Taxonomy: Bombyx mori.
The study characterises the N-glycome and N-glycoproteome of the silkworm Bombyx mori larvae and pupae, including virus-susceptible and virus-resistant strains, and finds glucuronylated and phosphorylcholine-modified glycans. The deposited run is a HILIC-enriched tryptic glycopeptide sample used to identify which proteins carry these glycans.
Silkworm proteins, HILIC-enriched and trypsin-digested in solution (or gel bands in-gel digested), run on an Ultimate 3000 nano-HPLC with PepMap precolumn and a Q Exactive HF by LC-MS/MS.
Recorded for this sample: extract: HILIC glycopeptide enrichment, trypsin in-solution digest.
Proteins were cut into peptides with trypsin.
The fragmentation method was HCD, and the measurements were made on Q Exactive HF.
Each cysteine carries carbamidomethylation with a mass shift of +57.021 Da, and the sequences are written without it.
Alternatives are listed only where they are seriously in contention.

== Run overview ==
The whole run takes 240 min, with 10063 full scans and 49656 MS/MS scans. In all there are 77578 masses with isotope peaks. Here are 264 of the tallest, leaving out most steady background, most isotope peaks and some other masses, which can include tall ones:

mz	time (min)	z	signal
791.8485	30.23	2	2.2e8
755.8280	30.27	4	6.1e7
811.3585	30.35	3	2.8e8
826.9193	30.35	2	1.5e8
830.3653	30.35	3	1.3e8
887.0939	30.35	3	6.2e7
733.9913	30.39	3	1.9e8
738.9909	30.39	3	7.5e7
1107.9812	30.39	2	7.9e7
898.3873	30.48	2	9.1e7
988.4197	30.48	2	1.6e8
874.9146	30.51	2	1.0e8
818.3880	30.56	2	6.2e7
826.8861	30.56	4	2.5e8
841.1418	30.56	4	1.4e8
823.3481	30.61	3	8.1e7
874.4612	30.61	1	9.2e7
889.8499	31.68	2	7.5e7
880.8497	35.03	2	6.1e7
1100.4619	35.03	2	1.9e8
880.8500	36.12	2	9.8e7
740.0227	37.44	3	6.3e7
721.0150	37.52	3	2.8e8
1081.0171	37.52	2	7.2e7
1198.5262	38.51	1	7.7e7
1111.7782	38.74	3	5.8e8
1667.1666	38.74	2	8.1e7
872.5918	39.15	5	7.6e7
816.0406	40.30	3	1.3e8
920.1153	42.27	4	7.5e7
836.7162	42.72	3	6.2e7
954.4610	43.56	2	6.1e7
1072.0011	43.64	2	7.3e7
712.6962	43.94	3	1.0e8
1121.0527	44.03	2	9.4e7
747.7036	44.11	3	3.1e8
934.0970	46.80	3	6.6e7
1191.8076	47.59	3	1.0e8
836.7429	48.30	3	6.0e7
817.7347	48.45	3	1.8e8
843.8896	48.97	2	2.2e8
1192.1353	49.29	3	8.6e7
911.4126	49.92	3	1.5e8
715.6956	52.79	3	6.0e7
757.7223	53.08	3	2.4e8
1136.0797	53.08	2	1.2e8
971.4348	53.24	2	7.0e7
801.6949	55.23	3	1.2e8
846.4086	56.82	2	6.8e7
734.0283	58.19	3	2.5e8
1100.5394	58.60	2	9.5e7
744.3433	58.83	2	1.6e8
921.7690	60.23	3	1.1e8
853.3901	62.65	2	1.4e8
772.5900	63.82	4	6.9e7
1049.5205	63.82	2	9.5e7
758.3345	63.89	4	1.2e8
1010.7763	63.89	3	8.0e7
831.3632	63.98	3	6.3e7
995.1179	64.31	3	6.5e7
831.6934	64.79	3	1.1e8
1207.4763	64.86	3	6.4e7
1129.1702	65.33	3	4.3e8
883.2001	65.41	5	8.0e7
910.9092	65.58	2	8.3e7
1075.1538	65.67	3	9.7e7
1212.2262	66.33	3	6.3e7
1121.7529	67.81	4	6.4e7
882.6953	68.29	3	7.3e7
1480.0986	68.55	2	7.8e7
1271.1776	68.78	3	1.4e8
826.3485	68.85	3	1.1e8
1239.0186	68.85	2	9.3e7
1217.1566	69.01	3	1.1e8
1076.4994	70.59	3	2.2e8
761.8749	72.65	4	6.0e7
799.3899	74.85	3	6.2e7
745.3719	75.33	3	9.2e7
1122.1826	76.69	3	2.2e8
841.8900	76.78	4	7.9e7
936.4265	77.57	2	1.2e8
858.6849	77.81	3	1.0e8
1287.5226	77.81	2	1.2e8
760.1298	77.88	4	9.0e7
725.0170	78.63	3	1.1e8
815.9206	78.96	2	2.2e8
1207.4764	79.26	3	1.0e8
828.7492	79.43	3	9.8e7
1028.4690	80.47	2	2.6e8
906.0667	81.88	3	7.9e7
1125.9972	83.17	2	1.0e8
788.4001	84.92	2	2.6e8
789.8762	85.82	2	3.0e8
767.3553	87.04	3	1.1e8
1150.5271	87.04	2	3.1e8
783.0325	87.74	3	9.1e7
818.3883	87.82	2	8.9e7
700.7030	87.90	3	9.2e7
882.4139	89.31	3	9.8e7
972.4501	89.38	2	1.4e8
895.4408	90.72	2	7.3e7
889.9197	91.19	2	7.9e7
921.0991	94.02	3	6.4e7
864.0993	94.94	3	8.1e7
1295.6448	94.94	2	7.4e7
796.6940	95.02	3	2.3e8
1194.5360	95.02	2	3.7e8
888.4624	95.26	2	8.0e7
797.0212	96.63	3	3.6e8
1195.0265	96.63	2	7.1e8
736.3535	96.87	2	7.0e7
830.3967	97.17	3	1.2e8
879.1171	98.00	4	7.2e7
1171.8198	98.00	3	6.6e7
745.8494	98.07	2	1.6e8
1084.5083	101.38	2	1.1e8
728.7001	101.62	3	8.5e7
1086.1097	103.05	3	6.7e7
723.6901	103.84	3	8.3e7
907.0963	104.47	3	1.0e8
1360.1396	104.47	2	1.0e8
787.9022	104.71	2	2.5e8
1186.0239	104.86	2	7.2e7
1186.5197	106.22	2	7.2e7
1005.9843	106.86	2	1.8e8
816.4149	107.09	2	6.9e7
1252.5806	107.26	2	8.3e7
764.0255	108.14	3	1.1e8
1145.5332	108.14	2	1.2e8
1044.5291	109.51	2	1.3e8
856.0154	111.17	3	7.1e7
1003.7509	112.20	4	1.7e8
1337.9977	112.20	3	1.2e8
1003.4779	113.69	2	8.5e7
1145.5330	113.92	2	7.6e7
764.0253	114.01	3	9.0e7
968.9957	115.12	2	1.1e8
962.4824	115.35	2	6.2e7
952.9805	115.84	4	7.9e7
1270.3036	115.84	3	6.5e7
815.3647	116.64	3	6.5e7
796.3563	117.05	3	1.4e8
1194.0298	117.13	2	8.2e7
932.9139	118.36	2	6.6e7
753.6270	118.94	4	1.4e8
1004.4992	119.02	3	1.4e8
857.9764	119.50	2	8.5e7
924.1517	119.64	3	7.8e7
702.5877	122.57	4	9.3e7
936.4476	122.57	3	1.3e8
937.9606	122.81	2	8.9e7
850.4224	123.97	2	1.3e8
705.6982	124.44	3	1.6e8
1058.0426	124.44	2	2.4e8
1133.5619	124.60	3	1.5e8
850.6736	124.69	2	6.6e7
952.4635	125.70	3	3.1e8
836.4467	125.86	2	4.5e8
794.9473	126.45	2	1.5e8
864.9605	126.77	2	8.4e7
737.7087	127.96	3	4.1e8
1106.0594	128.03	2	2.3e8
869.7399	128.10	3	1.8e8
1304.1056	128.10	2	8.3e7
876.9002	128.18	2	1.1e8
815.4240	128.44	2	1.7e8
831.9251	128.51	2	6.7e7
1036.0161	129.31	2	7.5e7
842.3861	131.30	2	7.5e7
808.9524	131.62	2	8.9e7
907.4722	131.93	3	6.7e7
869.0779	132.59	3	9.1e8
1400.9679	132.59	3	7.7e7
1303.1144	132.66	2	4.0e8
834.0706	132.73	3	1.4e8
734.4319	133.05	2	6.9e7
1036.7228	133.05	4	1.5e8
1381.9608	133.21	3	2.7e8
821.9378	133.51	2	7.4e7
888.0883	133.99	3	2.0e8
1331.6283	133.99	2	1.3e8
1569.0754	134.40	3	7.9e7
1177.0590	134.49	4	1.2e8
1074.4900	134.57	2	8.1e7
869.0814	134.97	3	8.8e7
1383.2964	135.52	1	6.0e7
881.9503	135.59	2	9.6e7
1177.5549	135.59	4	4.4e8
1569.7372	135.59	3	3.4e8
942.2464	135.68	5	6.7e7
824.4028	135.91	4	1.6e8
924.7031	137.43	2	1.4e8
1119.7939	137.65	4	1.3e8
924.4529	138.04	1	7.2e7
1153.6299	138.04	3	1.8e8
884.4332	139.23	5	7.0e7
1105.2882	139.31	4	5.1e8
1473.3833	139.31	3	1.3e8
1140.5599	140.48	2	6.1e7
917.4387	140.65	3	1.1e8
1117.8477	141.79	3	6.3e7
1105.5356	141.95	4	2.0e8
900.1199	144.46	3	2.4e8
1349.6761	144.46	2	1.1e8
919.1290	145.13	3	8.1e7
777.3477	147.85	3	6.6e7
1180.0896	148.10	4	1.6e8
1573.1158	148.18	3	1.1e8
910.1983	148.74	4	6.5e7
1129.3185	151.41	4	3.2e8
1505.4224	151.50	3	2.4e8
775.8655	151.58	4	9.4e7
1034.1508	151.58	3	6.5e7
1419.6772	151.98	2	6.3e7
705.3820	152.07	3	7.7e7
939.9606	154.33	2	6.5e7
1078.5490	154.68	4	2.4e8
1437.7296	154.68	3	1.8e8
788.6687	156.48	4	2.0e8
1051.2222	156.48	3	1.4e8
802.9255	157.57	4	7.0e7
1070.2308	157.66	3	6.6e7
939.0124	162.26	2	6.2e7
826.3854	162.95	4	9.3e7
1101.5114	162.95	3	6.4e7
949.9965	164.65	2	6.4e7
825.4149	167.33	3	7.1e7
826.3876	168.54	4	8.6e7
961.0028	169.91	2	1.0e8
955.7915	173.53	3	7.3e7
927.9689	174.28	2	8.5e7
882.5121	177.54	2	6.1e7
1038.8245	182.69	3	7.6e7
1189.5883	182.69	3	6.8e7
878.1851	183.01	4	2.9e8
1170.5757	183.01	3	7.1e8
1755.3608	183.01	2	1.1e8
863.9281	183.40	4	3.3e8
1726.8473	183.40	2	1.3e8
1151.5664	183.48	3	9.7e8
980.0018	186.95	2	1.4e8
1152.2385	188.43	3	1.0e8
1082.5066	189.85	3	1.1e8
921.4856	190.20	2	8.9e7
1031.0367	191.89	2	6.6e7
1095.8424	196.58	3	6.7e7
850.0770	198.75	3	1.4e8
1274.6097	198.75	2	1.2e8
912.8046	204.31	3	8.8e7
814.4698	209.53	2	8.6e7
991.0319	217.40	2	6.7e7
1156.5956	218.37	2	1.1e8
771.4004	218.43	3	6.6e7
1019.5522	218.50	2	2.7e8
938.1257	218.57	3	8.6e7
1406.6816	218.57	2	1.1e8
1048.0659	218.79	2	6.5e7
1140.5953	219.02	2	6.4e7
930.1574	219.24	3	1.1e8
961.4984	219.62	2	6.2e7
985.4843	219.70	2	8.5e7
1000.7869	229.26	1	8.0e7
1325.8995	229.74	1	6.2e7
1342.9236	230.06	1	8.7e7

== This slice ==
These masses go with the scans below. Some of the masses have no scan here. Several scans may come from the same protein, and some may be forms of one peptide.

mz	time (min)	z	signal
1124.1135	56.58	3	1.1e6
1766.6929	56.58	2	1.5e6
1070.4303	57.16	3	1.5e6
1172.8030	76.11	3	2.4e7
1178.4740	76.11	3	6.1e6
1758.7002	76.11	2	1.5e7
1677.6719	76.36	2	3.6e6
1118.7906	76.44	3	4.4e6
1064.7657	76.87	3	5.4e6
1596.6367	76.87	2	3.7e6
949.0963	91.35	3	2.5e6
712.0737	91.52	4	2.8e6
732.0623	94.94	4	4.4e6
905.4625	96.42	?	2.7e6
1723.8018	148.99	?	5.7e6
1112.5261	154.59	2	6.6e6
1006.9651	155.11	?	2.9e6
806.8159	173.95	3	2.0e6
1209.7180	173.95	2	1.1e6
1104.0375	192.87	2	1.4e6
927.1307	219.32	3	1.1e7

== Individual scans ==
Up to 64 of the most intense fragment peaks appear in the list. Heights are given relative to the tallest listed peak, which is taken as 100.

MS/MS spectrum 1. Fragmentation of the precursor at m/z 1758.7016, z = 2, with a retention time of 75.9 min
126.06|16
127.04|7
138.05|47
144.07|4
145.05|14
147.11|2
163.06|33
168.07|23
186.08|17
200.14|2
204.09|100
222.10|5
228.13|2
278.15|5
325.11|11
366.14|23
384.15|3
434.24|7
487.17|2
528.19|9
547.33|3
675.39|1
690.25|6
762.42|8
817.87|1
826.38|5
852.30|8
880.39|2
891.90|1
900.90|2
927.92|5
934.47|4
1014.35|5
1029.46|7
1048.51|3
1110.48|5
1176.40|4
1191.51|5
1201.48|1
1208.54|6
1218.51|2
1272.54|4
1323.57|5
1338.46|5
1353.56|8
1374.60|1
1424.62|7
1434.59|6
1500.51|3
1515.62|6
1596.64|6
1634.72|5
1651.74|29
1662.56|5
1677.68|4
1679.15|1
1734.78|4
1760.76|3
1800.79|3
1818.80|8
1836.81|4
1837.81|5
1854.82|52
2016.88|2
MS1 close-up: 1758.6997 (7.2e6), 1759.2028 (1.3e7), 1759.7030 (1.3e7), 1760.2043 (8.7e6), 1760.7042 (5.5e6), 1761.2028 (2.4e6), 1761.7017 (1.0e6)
Fragment ions: y1 +K (147.11); y2 +M (278.15); y4 +GV (434.24); y5 +I (547.33); y6 +Q (675.39); y7 +S (762.42); y9 +GD (934.47); y10 +N (1048.51); y11 +C (1208.54); y12 +D (1323.57); y13 +T (1424.62); b2 +NL (228.13); b11 (1218.51); b13 +GV (1374.60); y11-NH3 (1191.51); b11-NH3 (1201.48); a2 (200.14); oxonium HexNAc fragment (138.05); oxonium HexNAc fragment (144.07); oxonium HexNAc-2H2O (168.07); oxonium HexNAc-H2O (186.08); oxonium HexNAc (204.09); oxonium HexHexNAc (366.14); oxonium Hex2HexNAc (528.19); Y0 2+ (826.38); Y1 2+ (927.92); Y2 2+ (1029.46); Y3 2+ (1110.48); Y5 2+ (1272.54); Y0 (1651.74); Y1 (1854.82)
Best hit: N[Glycan:HexNAc2Hex9]LTDCNGDSQIGVMK [probable]
From: GMCbeta2 (101741674, I6YR69)

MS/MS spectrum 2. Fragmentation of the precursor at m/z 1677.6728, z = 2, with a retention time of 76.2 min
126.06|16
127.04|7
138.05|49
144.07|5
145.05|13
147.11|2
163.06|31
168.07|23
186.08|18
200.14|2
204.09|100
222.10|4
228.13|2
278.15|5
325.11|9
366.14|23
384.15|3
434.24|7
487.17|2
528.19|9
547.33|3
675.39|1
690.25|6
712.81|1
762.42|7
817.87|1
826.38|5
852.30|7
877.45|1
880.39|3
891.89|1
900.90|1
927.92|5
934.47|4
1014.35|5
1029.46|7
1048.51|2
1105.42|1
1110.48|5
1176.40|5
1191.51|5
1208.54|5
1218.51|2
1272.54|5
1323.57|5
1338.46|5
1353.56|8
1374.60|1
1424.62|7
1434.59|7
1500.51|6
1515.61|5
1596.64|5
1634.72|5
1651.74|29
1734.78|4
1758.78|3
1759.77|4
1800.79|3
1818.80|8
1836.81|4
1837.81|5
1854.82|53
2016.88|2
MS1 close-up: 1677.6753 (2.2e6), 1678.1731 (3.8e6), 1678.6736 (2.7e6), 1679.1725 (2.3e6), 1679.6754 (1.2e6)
Fragment ions: y1 +K (147.11); y2 +M (278.15); y4 +GV (434.24); y5 +I (547.33); y6 +Q (675.39); y7 +S (762.42); y8 +D (877.45); y9 +G (934.47); y10 +N (1048.51); y11 +C (1208.54); y12 +D (1323.57); y13 +T (1424.62); y13 2+ (712.81); b2 +NL (228.13); b10 (1105.42); b11 +I (1218.51); b13 +GV (1374.60); y11-NH3 (1191.51); a2 (200.14); oxonium HexNAc fragment (138.05); oxonium HexNAc fragment (144.07); oxonium HexNAc-2H2O (168.07); oxonium HexNAc-H2O (186.08); oxonium HexNAc (204.09); oxonium HexHexNAc (366.14); oxonium Hex2HexNAc (528.19); Y0 2+ (826.38); Y1 2+ (927.92); Y2 2+ (1029.46); Y3 2+ (1110.48); Y5 2+ (1272.54); Y0 (1651.74); Y1 (1854.82)
Best hit: N[Glycan:HexNAc2Hex8]LTDCNGDSQIGVMK [probable]
From: GMCbeta2 (101741674, I6YR69)

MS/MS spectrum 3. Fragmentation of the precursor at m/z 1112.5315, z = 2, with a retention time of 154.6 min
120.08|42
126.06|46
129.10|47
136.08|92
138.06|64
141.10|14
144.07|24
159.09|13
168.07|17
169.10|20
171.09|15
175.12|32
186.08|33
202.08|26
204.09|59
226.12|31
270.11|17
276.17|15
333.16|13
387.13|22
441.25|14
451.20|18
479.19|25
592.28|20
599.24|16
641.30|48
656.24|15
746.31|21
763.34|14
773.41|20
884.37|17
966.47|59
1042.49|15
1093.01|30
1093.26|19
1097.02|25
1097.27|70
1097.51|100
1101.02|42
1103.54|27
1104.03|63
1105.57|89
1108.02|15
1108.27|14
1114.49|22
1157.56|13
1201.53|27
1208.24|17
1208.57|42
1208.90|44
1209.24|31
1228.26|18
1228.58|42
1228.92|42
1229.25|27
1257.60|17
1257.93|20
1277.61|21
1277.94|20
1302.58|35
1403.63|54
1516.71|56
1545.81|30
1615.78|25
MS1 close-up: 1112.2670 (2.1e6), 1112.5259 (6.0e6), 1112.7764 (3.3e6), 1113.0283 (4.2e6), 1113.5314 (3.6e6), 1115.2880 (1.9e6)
Fragment ions: y1 +R (175.12); y5 (641.30); y10 (1114.49); y11 +S (1201.53); y12 +T (1302.58); y13 +T (1403.63); y14 +L (1516.71); y15 +V (1615.78); b3 +QFG (333.16); y18-NH3 2+ (966.47); b4-NH3 (479.19); b5-NH3 (592.28); parent-H2O 2+ (1103.54); parent-NH3 2+ (1104.03); internal SGG (202.08); imm. F (120.08); imm. Y (136.08)
Best hit: QFGYLVLTTSGGIMDHEEAR [probable]
From: Ribosomal protein S15A (RpS15A, Q5UAM7)

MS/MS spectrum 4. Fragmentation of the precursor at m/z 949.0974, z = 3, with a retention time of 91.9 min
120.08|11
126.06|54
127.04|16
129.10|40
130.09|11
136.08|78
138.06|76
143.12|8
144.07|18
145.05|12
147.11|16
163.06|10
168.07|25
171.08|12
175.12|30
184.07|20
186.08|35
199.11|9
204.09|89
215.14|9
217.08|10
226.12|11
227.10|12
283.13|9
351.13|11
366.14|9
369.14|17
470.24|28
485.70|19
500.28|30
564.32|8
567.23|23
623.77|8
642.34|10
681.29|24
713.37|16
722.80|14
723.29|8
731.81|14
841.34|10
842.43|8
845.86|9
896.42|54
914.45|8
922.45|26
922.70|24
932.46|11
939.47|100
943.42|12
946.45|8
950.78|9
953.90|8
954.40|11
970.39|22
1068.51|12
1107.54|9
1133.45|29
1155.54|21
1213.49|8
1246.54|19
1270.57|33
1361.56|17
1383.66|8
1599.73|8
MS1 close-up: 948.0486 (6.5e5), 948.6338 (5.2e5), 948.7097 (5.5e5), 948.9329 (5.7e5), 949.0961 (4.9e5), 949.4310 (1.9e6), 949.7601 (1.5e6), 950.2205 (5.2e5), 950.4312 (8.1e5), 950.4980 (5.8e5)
Fragment ions: y1 +R (175.12); y5 (642.34); y6 +A (713.37); y8 +PE (939.47); y8 2+ (470.24); y9 +E (1068.51); y10 +S (1155.54); y11 +D (1270.57); y12 +L (1383.66); y14 +DT (1599.73); b7 (841.34); b8 +E (970.39); b8 2+ (485.70); b9 +Y (1133.45); b9 2+ (567.23); b10 +I (1246.54); b10 2+ (623.77); b11 +D (1361.56); b11 2+ (681.29); b12 2+ +T (731.81); b14 2+ +LD (845.86); b16 2+ +SE (953.90); b12-H2O 2+ (722.80); b12-NH3 2+ (723.29); parent-NH3 3+ (943.42); internal EP-CO (199.11); internal TL (215.14); internal SE (217.08); internal EP (227.10); imm. Y (136.08); b16 2+ iso1 (954.40)
Best hit: TRHDSEDEYIDTLDSEPEATTQHR [confident]
From: ACB domain-containing protein (A0A8R1WLM1)

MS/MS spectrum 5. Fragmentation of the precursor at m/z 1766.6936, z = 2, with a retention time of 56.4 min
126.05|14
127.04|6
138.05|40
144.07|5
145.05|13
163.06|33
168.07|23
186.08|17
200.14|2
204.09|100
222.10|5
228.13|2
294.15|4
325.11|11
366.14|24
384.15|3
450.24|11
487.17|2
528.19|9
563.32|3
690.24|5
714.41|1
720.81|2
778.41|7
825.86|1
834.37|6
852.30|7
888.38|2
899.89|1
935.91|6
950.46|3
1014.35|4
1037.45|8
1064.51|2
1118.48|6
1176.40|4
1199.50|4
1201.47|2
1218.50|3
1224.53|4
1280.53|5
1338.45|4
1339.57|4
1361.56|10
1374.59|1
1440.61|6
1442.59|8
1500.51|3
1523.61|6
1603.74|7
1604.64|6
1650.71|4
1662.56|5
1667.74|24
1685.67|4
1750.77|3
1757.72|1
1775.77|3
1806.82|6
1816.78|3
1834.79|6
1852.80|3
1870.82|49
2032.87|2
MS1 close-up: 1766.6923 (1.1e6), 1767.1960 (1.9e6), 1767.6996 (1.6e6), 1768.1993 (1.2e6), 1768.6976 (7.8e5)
Fragment ions: y2 +M[Oxidation]K (294.15); y4 +GV (450.24); y5 +I (563.32); y7 +SQ (778.41); y9 +GD (950.46); y10 +N (1064.51); y11 +C (1224.53); y13 +TD (1440.61); y13 2+ (720.81); b2 +NL (228.13); b11 (1218.50); b13 +GV (1374.59); y7-CH4SO (714.41); b11-NH3 (1201.47); a2 (200.14); oxonium HexNAc fragment (138.05); oxonium HexNAc fragment (144.07); oxonium HexNAc-2H2O (168.07); oxonium HexNAc-H2O (186.08); oxonium HexNAc (204.09); oxonium HexHexNAc (366.14); oxonium Hex2HexNAc (528.19); Y0 2+ (834.37); Y1 2+ (935.91); Y2 2+ (1037.45); Y3 2+ (1118.48); Y4 2+ (1199.50); Y5 2+ (1280.53); Y0 (1667.74); Y1 (1870.82)
Best hit: N[Glycan:HexNAc2Hex9]LTDCNGDSQIGVM[Oxidation]K [probable]
From: GMCbeta2 (101741674, I6YR69)

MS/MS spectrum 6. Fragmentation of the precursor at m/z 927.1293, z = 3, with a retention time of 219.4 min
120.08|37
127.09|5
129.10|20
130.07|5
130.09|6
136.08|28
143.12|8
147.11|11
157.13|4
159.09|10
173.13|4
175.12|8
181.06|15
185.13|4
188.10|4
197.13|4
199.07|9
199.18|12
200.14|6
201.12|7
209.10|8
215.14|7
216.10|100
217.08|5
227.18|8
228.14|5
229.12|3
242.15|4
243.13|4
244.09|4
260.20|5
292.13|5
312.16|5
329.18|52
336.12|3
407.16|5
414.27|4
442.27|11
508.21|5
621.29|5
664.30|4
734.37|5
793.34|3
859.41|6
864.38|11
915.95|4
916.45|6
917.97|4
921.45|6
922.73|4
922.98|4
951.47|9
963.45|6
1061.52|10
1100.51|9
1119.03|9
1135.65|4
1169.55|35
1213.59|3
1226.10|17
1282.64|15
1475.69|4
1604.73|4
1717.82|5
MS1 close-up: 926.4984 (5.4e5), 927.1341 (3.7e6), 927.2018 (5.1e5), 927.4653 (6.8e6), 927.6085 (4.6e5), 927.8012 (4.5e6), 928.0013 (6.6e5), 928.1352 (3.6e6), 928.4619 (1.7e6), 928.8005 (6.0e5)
Fragment ions: y1 +K (147.11); y2 +I (260.20); y5 +CDE (664.30); y6 +E (793.34); y7 +A (864.38); y8 +V (963.45); y9 +H (1100.51); y10 +L (1213.59); y12 +DF (1475.69); y13 +E (1604.73); y14 +L (1717.82); y14 2+ (859.41); y15 2+ +I (915.95); y16 2+ +A (951.47); y18 2+ +GY (1061.52); y19 2+ +D (1119.03); y20 2+ +T (1169.55); y21 2+ +I (1226.10); y22 2+ +L (1282.64); b2 +SQ (216.10); b3 +L (329.18); b4 +I (442.27); y1-H2O (129.10); y1-NH3 (130.09); b2-NH3 (199.07); b3-NH3 (312.16); a2 (188.10); a4 (414.27); parent-NH3 3+ (921.45); internal AI-CO (157.13); internal AI (185.13); internal IT-H2O (197.13); internal LI-CO (199.18); internal IT (215.14); internal TD (217.08); internal LI (227.18); internal QL (242.15); internal LE (243.13); internal GYA (292.13); internal DGY (336.12); internal DGYA (407.16); imm. F (120.08); imm. Y (136.08); y15 2+ iso1 (916.45)
Best hit: SQLITDGYAILEDFLHVAECDEIK [confident]
From: Phytanoyl-CoA dioxygenase domain-containing protein 1 (A0A8R2GD98)

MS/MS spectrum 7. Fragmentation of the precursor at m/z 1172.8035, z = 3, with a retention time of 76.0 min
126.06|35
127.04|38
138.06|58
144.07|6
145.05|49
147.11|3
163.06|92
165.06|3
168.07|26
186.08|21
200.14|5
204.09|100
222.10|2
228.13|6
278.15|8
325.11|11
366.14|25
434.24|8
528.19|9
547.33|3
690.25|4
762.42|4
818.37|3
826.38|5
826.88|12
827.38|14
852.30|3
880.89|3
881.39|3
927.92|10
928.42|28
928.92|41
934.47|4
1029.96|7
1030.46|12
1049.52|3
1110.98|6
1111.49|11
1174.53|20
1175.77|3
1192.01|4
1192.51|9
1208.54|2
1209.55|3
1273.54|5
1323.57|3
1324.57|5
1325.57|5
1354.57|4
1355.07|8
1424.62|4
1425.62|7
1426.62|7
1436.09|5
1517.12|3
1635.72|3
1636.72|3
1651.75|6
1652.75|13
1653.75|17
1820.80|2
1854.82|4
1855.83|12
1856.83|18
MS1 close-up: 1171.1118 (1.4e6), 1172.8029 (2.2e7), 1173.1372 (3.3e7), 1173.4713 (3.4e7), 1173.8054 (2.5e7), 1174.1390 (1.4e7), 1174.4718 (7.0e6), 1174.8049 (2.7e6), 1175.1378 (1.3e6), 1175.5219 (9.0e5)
Fragment ions: y1 +K (147.11); y2 +M (278.15); y4 +GV (434.24); y5 +I (547.33); y7 +SQ (762.42); y9 +GD (934.47); y11 +CN (1208.54); y12 +D (1323.57); y13 +T (1424.62); b2 +NL (228.13); a2 (200.14); oxonium HexNAc fragment (138.06); oxonium HexNAc fragment (144.07); oxonium HexNAc-2H2O (168.07); oxonium HexNAc-H2O (186.08); oxonium HexNAc (204.09); oxonium HexHexNAc (366.14); oxonium Hex2HexNAc (528.19); Y0 2+ (826.38); Y1 2+ (927.92); Y0 (1651.75); Y1 (1854.82); y11 iso1 (1209.55)
Best hit: N[Glycan:HexNAc2Hex9]LTDCNGDSQIGVMK [probable]
From: GMCbeta2 (101741674, I6YR69)

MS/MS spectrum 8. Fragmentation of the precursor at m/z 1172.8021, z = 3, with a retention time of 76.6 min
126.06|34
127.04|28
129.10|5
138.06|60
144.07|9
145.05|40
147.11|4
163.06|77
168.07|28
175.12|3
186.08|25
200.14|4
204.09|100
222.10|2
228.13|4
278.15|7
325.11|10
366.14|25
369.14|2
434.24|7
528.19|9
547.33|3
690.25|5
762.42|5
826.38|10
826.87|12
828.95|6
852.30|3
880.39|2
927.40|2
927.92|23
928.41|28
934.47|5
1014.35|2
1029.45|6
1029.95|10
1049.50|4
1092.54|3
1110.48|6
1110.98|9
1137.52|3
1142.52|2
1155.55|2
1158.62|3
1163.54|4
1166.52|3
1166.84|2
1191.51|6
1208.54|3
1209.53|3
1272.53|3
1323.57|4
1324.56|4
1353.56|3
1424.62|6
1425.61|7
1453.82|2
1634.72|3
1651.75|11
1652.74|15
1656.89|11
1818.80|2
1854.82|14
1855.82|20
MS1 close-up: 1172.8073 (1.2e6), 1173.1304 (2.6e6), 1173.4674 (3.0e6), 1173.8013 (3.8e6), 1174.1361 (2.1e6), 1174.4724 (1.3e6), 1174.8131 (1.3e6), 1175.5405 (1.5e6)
Fragment ions: y1 +K (147.11); y2 +M (278.15); y4 +GV (434.24); y5 +I (547.33); y7 +SQ (762.42); y9 +GD (934.47); y11 +CN (1208.54); y12 +D (1323.57); y13 +T (1424.62); b2 +NL (228.13); y1-H2O (129.10); y11-NH3 (1191.51); a2 (200.14); oxonium HexNAc fragment (138.06); oxonium HexNAc fragment (144.07); oxonium HexNAc-2H2O (168.07); oxonium HexNAc-H2O (186.08); oxonium HexNAc (204.09); oxonium HexHexNAc (366.14); oxonium Hex2HexNAc (528.19); Y0 2+ (826.38); Y1 2+ (927.92); Y2 2+ (1029.45); Y3 2+ (1110.48); Y5 2+ (1272.53); Y0 (1651.75); Y1 (1854.82); Y0 2+ iso1 (826.87); Y1 2+ iso1 (928.41); Y2 2+ iso1 (1029.95); Y3 2+ iso1 (1110.98); y12 iso1 (1324.56); Y0 iso1 (1652.74); Y1 iso1 (1855.82)
Best hit: N[Glycan:HexNAc2Hex9]LTDCNGDSQIGVMK [probable]
From: GMCbeta2 (101741674, I6YR69)

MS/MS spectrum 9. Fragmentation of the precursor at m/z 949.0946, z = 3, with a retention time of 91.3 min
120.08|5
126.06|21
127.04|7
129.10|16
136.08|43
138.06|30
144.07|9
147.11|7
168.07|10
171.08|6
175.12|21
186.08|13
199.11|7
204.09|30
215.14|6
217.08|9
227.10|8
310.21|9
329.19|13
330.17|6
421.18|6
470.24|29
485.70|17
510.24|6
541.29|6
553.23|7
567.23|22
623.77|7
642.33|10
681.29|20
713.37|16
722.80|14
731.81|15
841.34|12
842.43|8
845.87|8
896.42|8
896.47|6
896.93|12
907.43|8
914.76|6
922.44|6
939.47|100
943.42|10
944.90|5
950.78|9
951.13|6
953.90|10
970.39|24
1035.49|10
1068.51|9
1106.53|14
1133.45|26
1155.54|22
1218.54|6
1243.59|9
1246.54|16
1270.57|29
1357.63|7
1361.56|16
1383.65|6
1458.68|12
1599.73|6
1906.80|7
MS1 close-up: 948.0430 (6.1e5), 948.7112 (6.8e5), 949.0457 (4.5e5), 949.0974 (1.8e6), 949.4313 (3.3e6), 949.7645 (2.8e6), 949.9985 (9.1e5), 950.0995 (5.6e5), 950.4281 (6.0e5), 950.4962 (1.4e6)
The same precursor as scan 4. Shared peaks include scan 4's y6, y8, y8 2+, y9, y10, y11, y12 and y14.
Fragment ions: y1 +R (175.12); y4 +TQH (541.29); y5 +T (642.33); y6 +A (713.37); y8 +PE (939.47); y8 2+ (470.24); y9 +E (1068.51); y10 +S (1155.54); y11 +D (1270.57); y12 +L (1383.65); y14 +DT (1599.73); b4 (510.24); b7 +SED (841.34); b7 2+ (421.18); b8 +E (970.39); b8 2+ (485.70); b9 +Y (1133.45); b9 2+ (567.23); b10 +I (1246.54); b10 2+ (623.77); b11 +D (1361.56); b11 2+ (681.29); b12 2+ +T (731.81); b14 2+ +LD (845.87); b16 +SE (1906.80); b16 2+ (953.90); y8-NH3 (922.44); b12-H2O 2+ (722.80); b16-H2O 2+ (944.90); a10 (1218.54); parent-NH3 3+ (943.42); internal EP-CO (199.11); internal TL (215.14); internal SE (217.08); internal EP (227.10); internal IDT (330.17); imm. Y (136.08)
Best hit: TRHDSEDEYIDTLDSEPEATTQHR [confident]
From: ACB domain-containing protein (A0A8R1WLM1)

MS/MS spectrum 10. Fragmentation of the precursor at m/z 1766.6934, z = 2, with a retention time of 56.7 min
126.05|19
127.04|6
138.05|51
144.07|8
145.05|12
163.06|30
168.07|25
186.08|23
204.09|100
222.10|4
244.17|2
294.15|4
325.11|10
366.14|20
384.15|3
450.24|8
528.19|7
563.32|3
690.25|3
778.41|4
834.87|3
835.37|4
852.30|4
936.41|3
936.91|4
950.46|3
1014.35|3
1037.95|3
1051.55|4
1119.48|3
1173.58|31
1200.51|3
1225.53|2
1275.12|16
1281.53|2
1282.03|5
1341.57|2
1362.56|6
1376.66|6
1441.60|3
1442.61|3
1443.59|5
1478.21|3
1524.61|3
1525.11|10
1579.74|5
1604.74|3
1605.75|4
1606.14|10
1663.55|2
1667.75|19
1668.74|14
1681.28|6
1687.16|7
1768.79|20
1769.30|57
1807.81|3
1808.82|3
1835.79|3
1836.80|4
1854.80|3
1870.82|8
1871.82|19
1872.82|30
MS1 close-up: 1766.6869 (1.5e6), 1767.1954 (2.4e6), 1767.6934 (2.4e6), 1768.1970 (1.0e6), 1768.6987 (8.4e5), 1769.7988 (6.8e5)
Fragment ions: none
Best hit: no reliable match

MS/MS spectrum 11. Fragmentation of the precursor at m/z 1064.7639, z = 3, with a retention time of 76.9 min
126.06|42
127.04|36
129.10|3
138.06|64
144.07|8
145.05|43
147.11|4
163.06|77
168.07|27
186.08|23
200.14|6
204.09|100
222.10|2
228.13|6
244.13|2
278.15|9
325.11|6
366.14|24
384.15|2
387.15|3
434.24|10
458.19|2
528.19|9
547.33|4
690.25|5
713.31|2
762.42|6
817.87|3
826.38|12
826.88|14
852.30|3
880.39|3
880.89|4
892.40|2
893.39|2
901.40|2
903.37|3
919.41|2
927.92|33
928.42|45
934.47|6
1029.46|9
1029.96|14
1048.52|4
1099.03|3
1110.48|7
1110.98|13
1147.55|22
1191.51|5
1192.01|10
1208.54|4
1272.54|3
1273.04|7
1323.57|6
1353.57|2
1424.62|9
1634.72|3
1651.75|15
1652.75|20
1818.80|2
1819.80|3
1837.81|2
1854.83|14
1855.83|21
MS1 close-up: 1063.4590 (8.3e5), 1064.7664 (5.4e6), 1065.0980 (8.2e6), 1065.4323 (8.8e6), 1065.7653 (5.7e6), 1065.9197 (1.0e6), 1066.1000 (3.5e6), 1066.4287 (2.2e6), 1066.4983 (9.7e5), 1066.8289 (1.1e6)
Fragment ions: y1 +K (147.11); y2 +M (278.15); y4 +GV (434.24); y5 +I (547.33); y7 +SQ (762.42); y9 +GD (934.47); y10 +N (1048.52); y11 +C (1208.54); y12 +D (1323.57); y13 +T (1424.62); b2 +NL (228.13); y1-H2O (129.10); y11-NH3 (1191.51); a2 (200.14); oxonium HexNAc fragment (138.06); oxonium HexNAc fragment (144.07); oxonium HexNAc-2H2O (168.07); oxonium HexNAc-H2O (186.08); oxonium HexNAc (204.09); oxonium HexHexNAc (366.14); oxonium Hex2HexNAc (528.19); Y0 2+ (826.38); Y1 2+ (927.92); Y2 2+ (1029.46); Y3 2+ (1110.48); Y5 2+ (1272.54); Y0 (1651.75); Y1 (1854.83); Y0 2+ iso1 (826.88); Y1 2+ iso1 (928.42); Y2 2+ iso1 (1029.96); Y3 2+ iso1 (1110.98); Y5 2+ iso1 (1273.04); Y0 iso1 (1652.75); Y1 iso1 (1855.83)
Best hit: N[Glycan:HexNAc2Hex7]LTDCNGDSQIGVMK [probable]
From: GMCbeta2 (101741674, I6YR69)

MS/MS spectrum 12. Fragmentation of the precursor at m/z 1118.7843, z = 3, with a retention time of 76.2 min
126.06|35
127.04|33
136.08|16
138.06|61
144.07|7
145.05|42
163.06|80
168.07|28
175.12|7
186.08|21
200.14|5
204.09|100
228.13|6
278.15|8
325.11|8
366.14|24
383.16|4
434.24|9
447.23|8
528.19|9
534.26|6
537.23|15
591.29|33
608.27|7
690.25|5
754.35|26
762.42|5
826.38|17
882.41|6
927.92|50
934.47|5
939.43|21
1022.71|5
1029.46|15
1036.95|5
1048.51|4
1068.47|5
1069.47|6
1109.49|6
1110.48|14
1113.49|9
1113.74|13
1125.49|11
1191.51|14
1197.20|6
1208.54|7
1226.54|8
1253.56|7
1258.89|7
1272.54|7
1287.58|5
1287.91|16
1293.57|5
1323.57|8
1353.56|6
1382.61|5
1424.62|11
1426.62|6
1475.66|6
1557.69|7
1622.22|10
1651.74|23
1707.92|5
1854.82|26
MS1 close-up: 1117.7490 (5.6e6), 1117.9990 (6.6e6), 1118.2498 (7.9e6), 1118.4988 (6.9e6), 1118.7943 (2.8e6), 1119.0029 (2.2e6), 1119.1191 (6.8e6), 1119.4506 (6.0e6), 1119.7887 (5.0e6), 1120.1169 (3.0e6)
Fragment ions: y2 +MK (278.15); y4 +GV (434.24); y7 +SQI (762.42); y9 +GD (934.47); y10 +N (1048.51); y11 +C (1208.54); y12 +D (1323.57); y13 +T (1424.62); b2 +NL (228.13); y11-NH3 (1191.51); a2 (200.14); oxonium HexNAc fragment (138.06); oxonium HexNAc fragment (144.07); oxonium HexNAc-2H2O (168.07); oxonium HexNAc-H2O (186.08); oxonium HexNAc (204.09); oxonium HexHexNAc (366.14); oxonium Hex2HexNAc (528.19); Y0 2+ (826.38); Y1 2+ (927.92); Y2 2+ (1029.46); Y3 2+ (1110.48); Y5 2+ (1272.54); Y0 (1651.74); Y1 (1854.82)
Best hit: N[Glycan:HexNAc2Hex8]LTDCNGDSQIGVMK [probable]
From: GMCbeta2 (101741674, I6YR69)

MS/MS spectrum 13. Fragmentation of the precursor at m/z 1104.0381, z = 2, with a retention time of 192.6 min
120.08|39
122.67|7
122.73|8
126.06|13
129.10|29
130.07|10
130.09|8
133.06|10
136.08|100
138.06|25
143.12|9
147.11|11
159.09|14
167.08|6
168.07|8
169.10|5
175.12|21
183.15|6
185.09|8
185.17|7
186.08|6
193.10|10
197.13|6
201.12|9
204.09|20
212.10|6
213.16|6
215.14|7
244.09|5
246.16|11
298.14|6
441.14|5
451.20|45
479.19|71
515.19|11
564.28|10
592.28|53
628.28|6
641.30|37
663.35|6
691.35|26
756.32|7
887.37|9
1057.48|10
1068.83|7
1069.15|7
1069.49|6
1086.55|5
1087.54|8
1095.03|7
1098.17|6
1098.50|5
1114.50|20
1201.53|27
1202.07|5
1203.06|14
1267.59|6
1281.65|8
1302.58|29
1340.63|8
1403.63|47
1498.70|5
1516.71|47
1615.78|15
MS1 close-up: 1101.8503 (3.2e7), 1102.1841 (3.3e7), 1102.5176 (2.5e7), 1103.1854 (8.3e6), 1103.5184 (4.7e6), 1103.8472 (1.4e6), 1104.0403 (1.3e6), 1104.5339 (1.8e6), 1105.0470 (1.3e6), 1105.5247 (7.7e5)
Compared with scan 3, this peptide measures about 16.99 Da lighter. Shared peaks include scan 3's y1, y5, y10, y11, y12, y13, y14 and y15.
Fragment ions: y1 +R (175.12); y2 +A (246.16); y5 +HEE (641.30); y6 +D (756.32); y7 +M (887.37); y9 +GI (1057.48); y10 +G (1114.50); y11 +S (1201.53); y12 +T (1302.58); y13 +T (1403.63); y14 +L (1516.71); y15 +V (1615.78); b4 (479.19); b5 +L (592.28); b6 +V (691.35); y14-H2O (1498.70); a4 (451.20); a5 (564.28); a6 (663.35); parent-H2O 2+ (1095.03); internal LV-CO (185.17); internal LT-H2O (197.13); internal LV (213.16); internal LT (215.14); imm. F (120.08); imm. Y (136.08)
Best hit: [Gln->pyro-Glu]-QFGYLVLTTSGGIMDHEEAR [confident]
From: Ribosomal protein S15A (RpS15A, Q5UAM7)

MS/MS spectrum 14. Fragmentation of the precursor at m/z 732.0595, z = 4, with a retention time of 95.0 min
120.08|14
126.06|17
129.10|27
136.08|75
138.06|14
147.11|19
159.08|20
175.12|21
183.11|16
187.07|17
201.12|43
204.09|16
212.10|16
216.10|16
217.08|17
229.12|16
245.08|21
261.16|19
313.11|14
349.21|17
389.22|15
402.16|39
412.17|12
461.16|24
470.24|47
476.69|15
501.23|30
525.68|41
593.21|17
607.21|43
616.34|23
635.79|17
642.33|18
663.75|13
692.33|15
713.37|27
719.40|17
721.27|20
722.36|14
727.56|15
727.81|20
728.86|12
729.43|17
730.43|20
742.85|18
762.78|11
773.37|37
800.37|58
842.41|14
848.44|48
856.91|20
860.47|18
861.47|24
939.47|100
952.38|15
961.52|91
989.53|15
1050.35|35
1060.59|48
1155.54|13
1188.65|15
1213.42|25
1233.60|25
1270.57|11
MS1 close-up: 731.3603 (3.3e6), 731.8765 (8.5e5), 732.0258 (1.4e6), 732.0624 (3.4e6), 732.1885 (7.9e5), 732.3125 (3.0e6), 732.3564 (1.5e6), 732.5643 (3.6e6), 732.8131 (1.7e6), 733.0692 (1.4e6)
Compared with scan 4, the neutral mass is about 79.94 Da heavier. Shared peaks include that scan's y1, y5, y6, y8, y8 2+, y10 and y11. Moved by the same mass, divided by the ion's charge: scan 4's b9 to 1213.42, b9 2+ to 607.21, b10 2+ to 663.75, b11 2+ to 721.27.
Fragment ions: y1 +R (175.12); y5 (642.33); y6 +A (713.37); y7 +E (842.41); y8 +P (939.47); y8 2+ (470.24); y10 +SE (1155.54); y11 +D (1270.57); y11 2+ (635.79); y12 2+ +L (692.33); y13 2+ +T (742.85); y14 2+ +D (800.37); y15 2+ +I (856.91); b7 2+ (461.16); b8 +E (1050.35); b8 2+ (525.68); b9 +Y (1213.42); b9 2+ (607.21); b10 2+ +I (663.75); b11 2+ +D (721.27); b7-H3PO4 2+ (412.17); b8-H3PO4 (952.38); b8-H3PO4 2+ (476.69); b12-H2O 2+ (762.78); parent-H2O 4+ (727.56); parent-NH3 4+ (727.81); internal ID-CO (201.12); internal DT (217.08); internal ID (229.12); internal ED (245.08); imm. Y (136.08)
Best hit: TRHDS[Phospho]EDEYIDTLDSEPEATTQHR [likely] / T[Phospho]RHDSEDEYIDTLDSEPEATTQHR [unlikely]
Too few site-determining ions to place the modification firmly.
From: ACB domain-containing protein (A0A8R1WLM1)

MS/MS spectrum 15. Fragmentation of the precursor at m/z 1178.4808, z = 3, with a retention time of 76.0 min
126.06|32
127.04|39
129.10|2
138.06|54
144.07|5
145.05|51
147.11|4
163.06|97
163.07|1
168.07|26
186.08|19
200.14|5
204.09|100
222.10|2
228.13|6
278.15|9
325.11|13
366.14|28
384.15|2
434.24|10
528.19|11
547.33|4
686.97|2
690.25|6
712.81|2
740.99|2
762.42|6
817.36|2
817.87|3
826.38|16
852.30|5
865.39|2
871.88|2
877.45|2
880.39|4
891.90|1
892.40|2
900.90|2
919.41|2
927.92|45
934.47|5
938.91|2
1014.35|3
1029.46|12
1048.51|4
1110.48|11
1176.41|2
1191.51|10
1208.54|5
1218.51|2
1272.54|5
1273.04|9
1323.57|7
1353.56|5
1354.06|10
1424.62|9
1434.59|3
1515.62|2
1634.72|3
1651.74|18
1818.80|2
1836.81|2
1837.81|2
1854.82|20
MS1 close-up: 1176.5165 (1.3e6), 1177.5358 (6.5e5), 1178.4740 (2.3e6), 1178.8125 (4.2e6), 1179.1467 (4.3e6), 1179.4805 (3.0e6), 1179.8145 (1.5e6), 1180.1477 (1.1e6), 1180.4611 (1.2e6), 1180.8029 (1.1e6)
Fragment ions: y1 +K (147.11); y2 +M (278.15); y4 +GV (434.24); y5 +I (547.33); y7 +SQ (762.42); y8 +D (877.45); y9 +G (934.47); y10 +N (1048.51); y11 +C (1208.54); y12 +D (1323.57); y13 +T (1424.62); y13 2+ (712.81); b2 +NL (228.13); b11 (1218.51); y1-H2O (129.10); y11-NH3 (1191.51); a2 (200.14); oxonium HexNAc fragment (138.06); oxonium HexNAc fragment (144.07); oxonium HexNAc-2H2O (168.07); oxonium HexNAc-H2O (186.08); oxonium HexNAc (204.09); oxonium HexHexNAc (366.14); oxonium Hex2HexNAc (528.19); Y0 2+ (826.38); Y1 2+ (927.92); Y2 2+ (1029.46); Y3 2+ (1110.48); Y5 2+ (1272.54); Y0 (1651.74); Y1 (1854.82); Y5 2+ iso1 (1273.04)
Best hit: NLTDCNGDSQIGVMK plus an N-glycan near 1882 Da; its composition is open [probable]
From: GMCbeta2 (101741674, I6YR69)

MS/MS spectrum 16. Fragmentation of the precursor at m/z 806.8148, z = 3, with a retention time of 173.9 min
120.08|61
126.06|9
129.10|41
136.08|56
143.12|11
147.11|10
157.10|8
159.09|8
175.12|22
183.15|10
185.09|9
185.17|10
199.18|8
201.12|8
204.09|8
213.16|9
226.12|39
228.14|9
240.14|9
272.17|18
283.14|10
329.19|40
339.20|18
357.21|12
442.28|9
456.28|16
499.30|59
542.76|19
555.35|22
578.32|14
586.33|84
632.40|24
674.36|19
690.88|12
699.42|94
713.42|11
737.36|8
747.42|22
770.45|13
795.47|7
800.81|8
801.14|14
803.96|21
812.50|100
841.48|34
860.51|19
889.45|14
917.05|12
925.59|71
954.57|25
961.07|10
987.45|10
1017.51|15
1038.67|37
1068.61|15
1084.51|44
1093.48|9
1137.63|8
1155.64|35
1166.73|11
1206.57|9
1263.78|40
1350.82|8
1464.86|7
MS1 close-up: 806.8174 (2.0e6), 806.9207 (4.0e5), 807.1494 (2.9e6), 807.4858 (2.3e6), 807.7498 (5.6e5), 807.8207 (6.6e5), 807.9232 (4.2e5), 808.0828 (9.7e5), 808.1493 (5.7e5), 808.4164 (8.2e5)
Fragment ions: y1 +R (175.12); y2 +P (272.17); y3 +G (329.19); y4 +I (442.28); y5 +G (499.30); y6 +S (586.33); y7 +L (699.42); y8 +L (812.50); y9 +L (925.59); y10 +L (1038.67); y11 +Q (1166.73); y12 +P (1263.78); y12 2+ (632.40); y13 +S (1350.82); y14 +N (1464.86); b3 +KEV (357.21); b4 +V (456.28); b5 +V (555.35); b7 +SA (713.42); b8 +G (770.45); b9 +A (841.48); b10 +I (954.57); b11 +N (1068.61); b12 +S (1155.64); b12 2+ (578.32); b14 2+ +PQ (690.88); b15 2+ +L (747.42); b16 2+ +L (803.96); b17 2+ +L (860.51); b18 2+ +L (917.05); b2-H2O (240.14); b3-H2O (339.20); b12-H2O (1137.63); parent-H2O 3+ (800.81); parent-NH3 3+ (801.14); internal SP-CO (157.10); internal SP (185.09); internal LS (201.12); internal PQ (226.12); internal IN (228.14)
Best hit: KEVVVSAGAINSPQLLLLSGIGPR [confident]
From: GMCbeta2 (101741674, I6YR69)

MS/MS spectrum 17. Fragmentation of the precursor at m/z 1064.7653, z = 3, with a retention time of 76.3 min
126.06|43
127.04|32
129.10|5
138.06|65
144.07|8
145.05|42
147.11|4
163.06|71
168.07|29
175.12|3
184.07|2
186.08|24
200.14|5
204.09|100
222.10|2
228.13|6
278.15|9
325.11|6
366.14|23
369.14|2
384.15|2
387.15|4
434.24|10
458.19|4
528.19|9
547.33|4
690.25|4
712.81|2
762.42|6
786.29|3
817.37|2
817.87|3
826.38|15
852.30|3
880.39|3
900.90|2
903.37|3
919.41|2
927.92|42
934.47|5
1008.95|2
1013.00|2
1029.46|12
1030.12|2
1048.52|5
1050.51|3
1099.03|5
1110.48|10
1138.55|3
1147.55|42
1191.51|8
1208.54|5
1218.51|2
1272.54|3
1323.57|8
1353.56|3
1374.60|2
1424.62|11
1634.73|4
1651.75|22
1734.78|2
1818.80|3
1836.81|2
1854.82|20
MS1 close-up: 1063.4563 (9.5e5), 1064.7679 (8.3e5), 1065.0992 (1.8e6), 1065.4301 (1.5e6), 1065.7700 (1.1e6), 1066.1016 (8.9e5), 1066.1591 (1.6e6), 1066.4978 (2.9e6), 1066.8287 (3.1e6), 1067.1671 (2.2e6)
Fragment ions: y1 +K (147.11); y2 +M (278.15); y4 +GV (434.24); y5 +I (547.33); y7 +SQ (762.42); y9 +GD (934.47); y10 +N (1048.52); y11 +C (1208.54); y12 +D (1323.57); y13 +T (1424.62); y13 2+ (712.81); b2 +NL (228.13); b11 (1218.51); b13 +GV (1374.60); y1-H2O (129.10); y11-NH3 (1191.51); a2 (200.14); oxonium HexNAc fragment (138.06); oxonium HexNAc fragment (144.07); oxonium HexNAc-2H2O (168.07); oxonium HexNAc-H2O (186.08); oxonium HexNAc (204.09); oxonium HexHexNAc (366.14); oxonium Hex2HexNAc (528.19); Y0 2+ (826.38); Y1 2+ (927.92); Y2 2+ (1029.46); Y3 2+ (1110.48); Y5 2+ (1272.54); Y0 (1651.75); Y1 (1854.82)
Best hit: N[Glycan:HexNAc2Hex7]LTDCNGDSQIGVMK [probable]
From: GMCbeta2 (101741674, I6YR69)

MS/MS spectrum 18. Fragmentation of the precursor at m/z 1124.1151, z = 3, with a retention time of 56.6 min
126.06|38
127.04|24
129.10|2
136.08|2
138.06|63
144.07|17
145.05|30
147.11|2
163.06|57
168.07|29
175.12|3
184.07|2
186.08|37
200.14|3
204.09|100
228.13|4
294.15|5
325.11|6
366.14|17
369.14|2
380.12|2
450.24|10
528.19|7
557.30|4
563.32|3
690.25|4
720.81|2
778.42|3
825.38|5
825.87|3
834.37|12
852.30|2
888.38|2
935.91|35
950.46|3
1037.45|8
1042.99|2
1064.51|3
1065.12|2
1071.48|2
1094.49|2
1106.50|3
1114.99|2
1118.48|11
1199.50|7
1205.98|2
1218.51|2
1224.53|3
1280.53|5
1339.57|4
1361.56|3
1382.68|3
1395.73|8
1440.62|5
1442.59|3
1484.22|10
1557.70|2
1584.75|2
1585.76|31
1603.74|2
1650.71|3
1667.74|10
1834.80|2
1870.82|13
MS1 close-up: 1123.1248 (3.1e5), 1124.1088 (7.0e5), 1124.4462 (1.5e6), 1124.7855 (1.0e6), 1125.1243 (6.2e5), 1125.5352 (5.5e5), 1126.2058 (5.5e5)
Fragment ions: y1 +K (147.11); y2 +M[Oxidation] (294.15); y4 +GV (450.24); y5 +I (563.32); y7 +SQ (778.42); y9 +GD (950.46); y10 +N (1064.51); y11 +C (1224.53); y12 +D (1339.57); y13 +T (1440.62); y13 2+ (720.81); b2 +NL (228.13); b11 (1218.51); y1-H2O (129.10); a2 (200.14); oxonium HexNAc fragment (138.06); oxonium HexNAc fragment (144.07); oxonium HexNAc-2H2O (168.07); oxonium HexNAc-H2O (186.08); oxonium HexNAc (204.09); oxonium HexHexNAc (366.14); oxonium Hex2HexNAc (528.19); Y0 2+ (834.37); Y1 2+ (935.91); Y2 2+ (1037.45); Y3 2+ (1118.48); Y4 2+ (1199.50); Y5 2+ (1280.53); Y0 (1667.74); Y1 (1870.82)
Best hit: N[Glycan:HexNAc2Hex8]LTDCNGDSQIGVM[Oxidation]K [probable]
From: GMCbeta2 (101741674, I6YR69)

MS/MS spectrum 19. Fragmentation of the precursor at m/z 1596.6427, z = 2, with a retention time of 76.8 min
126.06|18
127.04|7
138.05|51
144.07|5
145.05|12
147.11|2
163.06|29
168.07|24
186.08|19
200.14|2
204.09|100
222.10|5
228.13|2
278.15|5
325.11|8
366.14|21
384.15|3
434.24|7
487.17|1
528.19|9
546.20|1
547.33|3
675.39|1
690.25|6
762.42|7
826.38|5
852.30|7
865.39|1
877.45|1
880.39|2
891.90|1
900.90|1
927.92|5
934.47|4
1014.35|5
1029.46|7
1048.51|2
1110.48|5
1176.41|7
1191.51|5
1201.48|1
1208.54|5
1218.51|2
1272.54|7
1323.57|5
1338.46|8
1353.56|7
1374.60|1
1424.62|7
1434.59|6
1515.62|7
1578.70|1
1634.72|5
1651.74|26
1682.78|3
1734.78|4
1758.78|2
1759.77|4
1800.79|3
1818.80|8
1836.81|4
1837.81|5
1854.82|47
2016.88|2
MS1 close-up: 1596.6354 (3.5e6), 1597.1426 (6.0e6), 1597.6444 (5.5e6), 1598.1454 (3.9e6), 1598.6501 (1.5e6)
Fragment ions: y1 +K (147.11); y2 +M (278.15); y4 +GV (434.24); y5 +I (547.33); y6 +Q (675.39); y7 +S (762.42); y8 +D (877.45); y9 +G (934.47); y10 +N (1048.51); y11 +C (1208.54); y12 +D (1323.57); y13 +T (1424.62); b2 +NL (228.13); b11 (1218.51); b13 +GV (1374.60); y11-NH3 (1191.51); b11-NH3 (1201.48); a2 (200.14); oxonium HexNAc fragment (138.05); oxonium HexNAc fragment (144.07); oxonium HexNAc-2H2O (168.07); oxonium HexNAc-H2O (186.08); oxonium HexNAc (204.09); oxonium HexHexNAc (366.14); oxonium Hex2HexNAc (528.19); Y0 2+ (826.38); Y1 2+ (927.92); Y2 2+ (1029.46); Y3 2+ (1110.48); Y5 2+ (1272.54); Y0 (1651.74); Y1 (1854.82)
Best hit: N[Glycan:HexNAc2Hex7]LTDCNGDSQIGVMK [probable]
From: GMCbeta2 (101741674, I6YR69)

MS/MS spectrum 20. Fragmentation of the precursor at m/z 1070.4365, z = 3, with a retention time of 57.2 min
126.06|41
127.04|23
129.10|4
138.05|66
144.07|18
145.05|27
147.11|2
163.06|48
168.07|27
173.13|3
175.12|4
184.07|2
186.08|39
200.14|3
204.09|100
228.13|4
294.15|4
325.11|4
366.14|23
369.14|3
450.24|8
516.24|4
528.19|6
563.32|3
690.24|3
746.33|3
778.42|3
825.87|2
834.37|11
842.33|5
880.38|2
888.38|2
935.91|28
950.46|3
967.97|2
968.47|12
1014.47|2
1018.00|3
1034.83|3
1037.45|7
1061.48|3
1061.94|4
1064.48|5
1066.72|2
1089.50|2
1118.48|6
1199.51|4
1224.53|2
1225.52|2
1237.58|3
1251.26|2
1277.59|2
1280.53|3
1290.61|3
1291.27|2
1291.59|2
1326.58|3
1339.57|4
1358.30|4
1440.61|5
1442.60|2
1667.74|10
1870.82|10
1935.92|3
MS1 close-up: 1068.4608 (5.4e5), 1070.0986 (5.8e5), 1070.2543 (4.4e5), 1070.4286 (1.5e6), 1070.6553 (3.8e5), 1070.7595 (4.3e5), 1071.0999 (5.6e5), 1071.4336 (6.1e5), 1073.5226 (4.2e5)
Fragment ions: y1 +K (147.11); y2 +M[Oxidation] (294.15); y4 +GV (450.24); y5 +I (563.32); y7 +SQ (778.42); y9 +GD (950.46); y11 +CN (1224.53); y12 +D (1339.57); y13 +T (1440.61); b2 +NL (228.13); y1-H2O (129.10); a2 (200.14); oxonium HexNAc fragment (138.05); oxonium HexNAc fragment (144.07); oxonium HexNAc-2H2O (168.07); oxonium HexNAc-H2O (186.08); oxonium HexNAc (204.09); oxonium HexHexNAc (366.14); oxonium Hex2HexNAc (528.19); Y0 2+ (834.37); Y1 2+ (935.91); Y2 2+ (1037.45); Y3 2+ (1118.48); Y4 2+ (1199.51); Y5 2+ (1280.53); Y0 (1667.74); Y1 (1870.82)
Best hit: NLTDCNGDSQIGVM[Oxidation]K carrying about 1541 Da of N-glycan of unsettled composition, taking the precursor as the M+1 isotope peak [probable]
From: GMCbeta2 (101741674, I6YR69)

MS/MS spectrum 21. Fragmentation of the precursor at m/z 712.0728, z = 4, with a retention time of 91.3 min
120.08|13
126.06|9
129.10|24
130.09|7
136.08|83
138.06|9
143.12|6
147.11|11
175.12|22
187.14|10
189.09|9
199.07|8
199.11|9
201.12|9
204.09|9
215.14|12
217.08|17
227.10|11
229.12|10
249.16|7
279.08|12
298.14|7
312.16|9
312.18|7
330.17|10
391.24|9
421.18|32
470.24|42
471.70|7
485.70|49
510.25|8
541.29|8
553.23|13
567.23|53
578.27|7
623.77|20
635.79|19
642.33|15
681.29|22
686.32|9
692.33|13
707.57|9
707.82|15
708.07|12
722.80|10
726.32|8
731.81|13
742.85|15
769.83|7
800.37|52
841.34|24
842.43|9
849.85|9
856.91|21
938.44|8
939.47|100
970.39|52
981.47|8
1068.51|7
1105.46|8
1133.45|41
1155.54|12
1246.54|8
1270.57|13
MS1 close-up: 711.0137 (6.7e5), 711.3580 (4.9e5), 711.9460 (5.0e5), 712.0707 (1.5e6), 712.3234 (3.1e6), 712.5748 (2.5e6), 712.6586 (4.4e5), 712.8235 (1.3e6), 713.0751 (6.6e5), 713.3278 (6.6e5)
The same neutral mass as scan 9, at another charge and at about the same time. The peaks in common include scan 9's y1, y4, y5, y8, y8 2+, y9, y10 and y11.
Fragment ions: y1 +R (175.12); y2 +H (312.18); y4 +TQ (541.29); y5 +T (642.33); y8 +PEA (939.47); y8 2+ (470.24); y9 +E (1068.51); y10 +S (1155.54); y10 2+ (578.27); y11 +D (1270.57); y11 2+ (635.79); y12 2+ +L (692.33); y13 2+ +T (742.85); y14 2+ +D (800.37); y15 2+ +I (856.91); y16 2+ +Y (938.44); b4 (510.25); b6 +SE (726.32); b7 +D (841.34); b7 2+ (421.18); b8 +E (970.39); b8 2+ (485.70); b9 +Y (1133.45); b9 2+ (567.23); b10 +I (1246.54); b10 2+ (623.77); b11 2+ +D (681.29); b12 2+ +T (731.81); b12-H2O 2+ (722.80); a9 (1105.46); parent-H2O 4+ (707.57); parent-NH3 4+ (707.82); internal TL-CO (187.14); internal SE-CO (189.09); internal SE-H2O (199.07); internal EP-CO (199.11); internal ID-CO (201.12); internal TL (215.14); internal SE (217.08); internal EP (227.10); internal ID (229.12); internal PEA (298.14); internal IDT-H2O (312.16); internal IDT (330.17); imm. Y (136.08); parent-NH3 4+ iso1 (708.07)
Best hit: TRHDSEDEYIDTLDSEPEATTQHR [confident]
From: ACB domain-containing protein (A0A8R1WLM1)

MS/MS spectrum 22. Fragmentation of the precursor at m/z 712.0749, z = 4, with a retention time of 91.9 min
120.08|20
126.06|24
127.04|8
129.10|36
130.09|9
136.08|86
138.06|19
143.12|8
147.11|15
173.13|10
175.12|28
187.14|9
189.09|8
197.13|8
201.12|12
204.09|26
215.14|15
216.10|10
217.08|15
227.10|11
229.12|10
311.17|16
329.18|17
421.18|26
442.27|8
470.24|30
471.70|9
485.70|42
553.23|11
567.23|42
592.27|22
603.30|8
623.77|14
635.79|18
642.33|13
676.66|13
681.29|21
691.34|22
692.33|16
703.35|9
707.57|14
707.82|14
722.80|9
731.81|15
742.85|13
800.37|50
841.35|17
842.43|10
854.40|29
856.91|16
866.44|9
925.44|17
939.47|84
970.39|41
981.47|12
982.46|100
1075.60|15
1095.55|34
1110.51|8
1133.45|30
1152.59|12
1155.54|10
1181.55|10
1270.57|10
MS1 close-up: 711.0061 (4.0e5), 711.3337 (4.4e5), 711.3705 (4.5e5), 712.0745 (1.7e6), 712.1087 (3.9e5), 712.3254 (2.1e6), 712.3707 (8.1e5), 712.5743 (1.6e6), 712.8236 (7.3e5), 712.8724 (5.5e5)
The same neutral mass as scan 4, at another charge and at about the same time. Recurring here: that scan's b11 2+, b12 2+, y1, y5, y8, y8 2+, y10 and y11.
Fragment ions: y1 +R (175.12); y5 (642.33); y8 +PEA (939.47); y8 2+ (470.24); y10 +SE (1155.54); y11 +D (1270.57); y11 2+ (635.79); y12 2+ +L (692.33); y13 2+ +T (742.85); y14 2+ +D (800.37); y15 2+ +I (856.91); b7 (841.35); b7 2+ (421.18); b8 +E (970.39); b8 2+ (485.70); b9 +Y (1133.45); b9 2+ (567.23); b10 2+ +I (623.77); b11 2+ +D (681.29); b12 2+ +T (731.81); b12-H2O 2+ (722.80); parent-H2O 4+ (707.57); parent-NH3 4+ (707.82); internal TL-CO (187.14); internal SE-CO (189.09); internal TL-H2O (197.13); internal ID-CO (201.12); internal TL (215.14); internal SE (217.08); internal EP (227.10); internal ID (229.12); imm. Y (136.08)
Best hit: TRHDSEDEYIDTLDSEPEATTQHR [confident]
From: ACB domain-containing protein (A0A8R1WLM1)

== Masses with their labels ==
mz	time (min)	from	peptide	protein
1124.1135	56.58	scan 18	N[Glycan:HexNAc2Hex8]LTDCNGDSQIGVM[Oxidation]K	GMCbeta2 (I6YR69)
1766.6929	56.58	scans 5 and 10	N[Glycan:HexNAc2Hex9]LTDCNGDSQIGVM[Oxidation]K	GMCbeta2 (I6YR69)
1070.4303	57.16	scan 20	NLTDCNGDSQIGVM[Oxidation]K with an N-glycan of about 1541 Da, composition not settled, taking the precursor as the M+1 isotope peak	GMCbeta2 (I6YR69)
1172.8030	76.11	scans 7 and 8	N[Glycan:HexNAc2Hex9]LTDCNGDSQIGVMK	GMCbeta2 (I6YR69)
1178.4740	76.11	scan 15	NLTDCNGDSQIGVMK with an N-glycan of about 1882 Da, composition not settled	GMCbeta2 (I6YR69)
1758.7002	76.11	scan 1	N[Glycan:HexNAc2Hex9]LTDCNGDSQIGVMK	GMCbeta2 (I6YR69)
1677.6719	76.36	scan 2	N[Glycan:HexNAc2Hex8]LTDCNGDSQIGVMK	GMCbeta2 (I6YR69)
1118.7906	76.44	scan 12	N[Glycan:HexNAc2Hex8]LTDCNGDSQIGVMK	GMCbeta2 (I6YR69)
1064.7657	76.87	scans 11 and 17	N[Glycan:HexNAc2Hex7]LTDCNGDSQIGVMK	GMCbeta2 (I6YR69)
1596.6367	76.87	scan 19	N[Glycan:HexNAc2Hex7]LTDCNGDSQIGVMK	GMCbeta2 (I6YR69)
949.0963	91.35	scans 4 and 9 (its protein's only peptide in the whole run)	TRHDSEDEYIDTLDSEPEATTQHR	ACB domain-containing protein (A0A8R1WLM1) (rests on one peptide)
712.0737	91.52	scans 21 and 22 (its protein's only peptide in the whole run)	TRHDSEDEYIDTLDSEPEATTQHR	ACB domain-containing protein (A0A8R1WLM1) (rests on one peptide)
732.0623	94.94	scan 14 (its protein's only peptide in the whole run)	TRHDS[Phospho]EDEYIDTLDSEPEATTQHR (site uncertain)	ACB domain-containing protein (A0A8R1WLM1) (rests on one peptide)
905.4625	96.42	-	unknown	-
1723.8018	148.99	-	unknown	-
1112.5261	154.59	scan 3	QFGYLVLTTSGGIMDHEEAR	RpS15A
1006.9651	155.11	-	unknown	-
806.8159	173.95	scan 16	KEVVVSAGAINSPQLLLLSGIGPR	GMCbeta2 (I6YR69)
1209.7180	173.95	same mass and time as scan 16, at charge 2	KEVVVSAGAINSPQLLLLSGIGPR	GMCbeta2 (I6YR69)
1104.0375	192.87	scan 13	[Gln->pyro-Glu]-QFGYLVLTTSGGIMDHEEAR	RpS15A
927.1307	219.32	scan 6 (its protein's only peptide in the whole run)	SQLITDGYAILEDFLHVAECDEIK	Phytanoyl-CoA dioxygenase domain-containing protein 1 (A0A8R2GD98) (rests on one peptide)

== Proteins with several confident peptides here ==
- Scans 1, 2, 5, 7, 8, 11, 12, 15, 16, 17, 18, 19 and 20: 2 peptides of GMCbeta2 (101741674, I6YR69). These scans cover residues 229-243 and 308-331 of its 624 residues.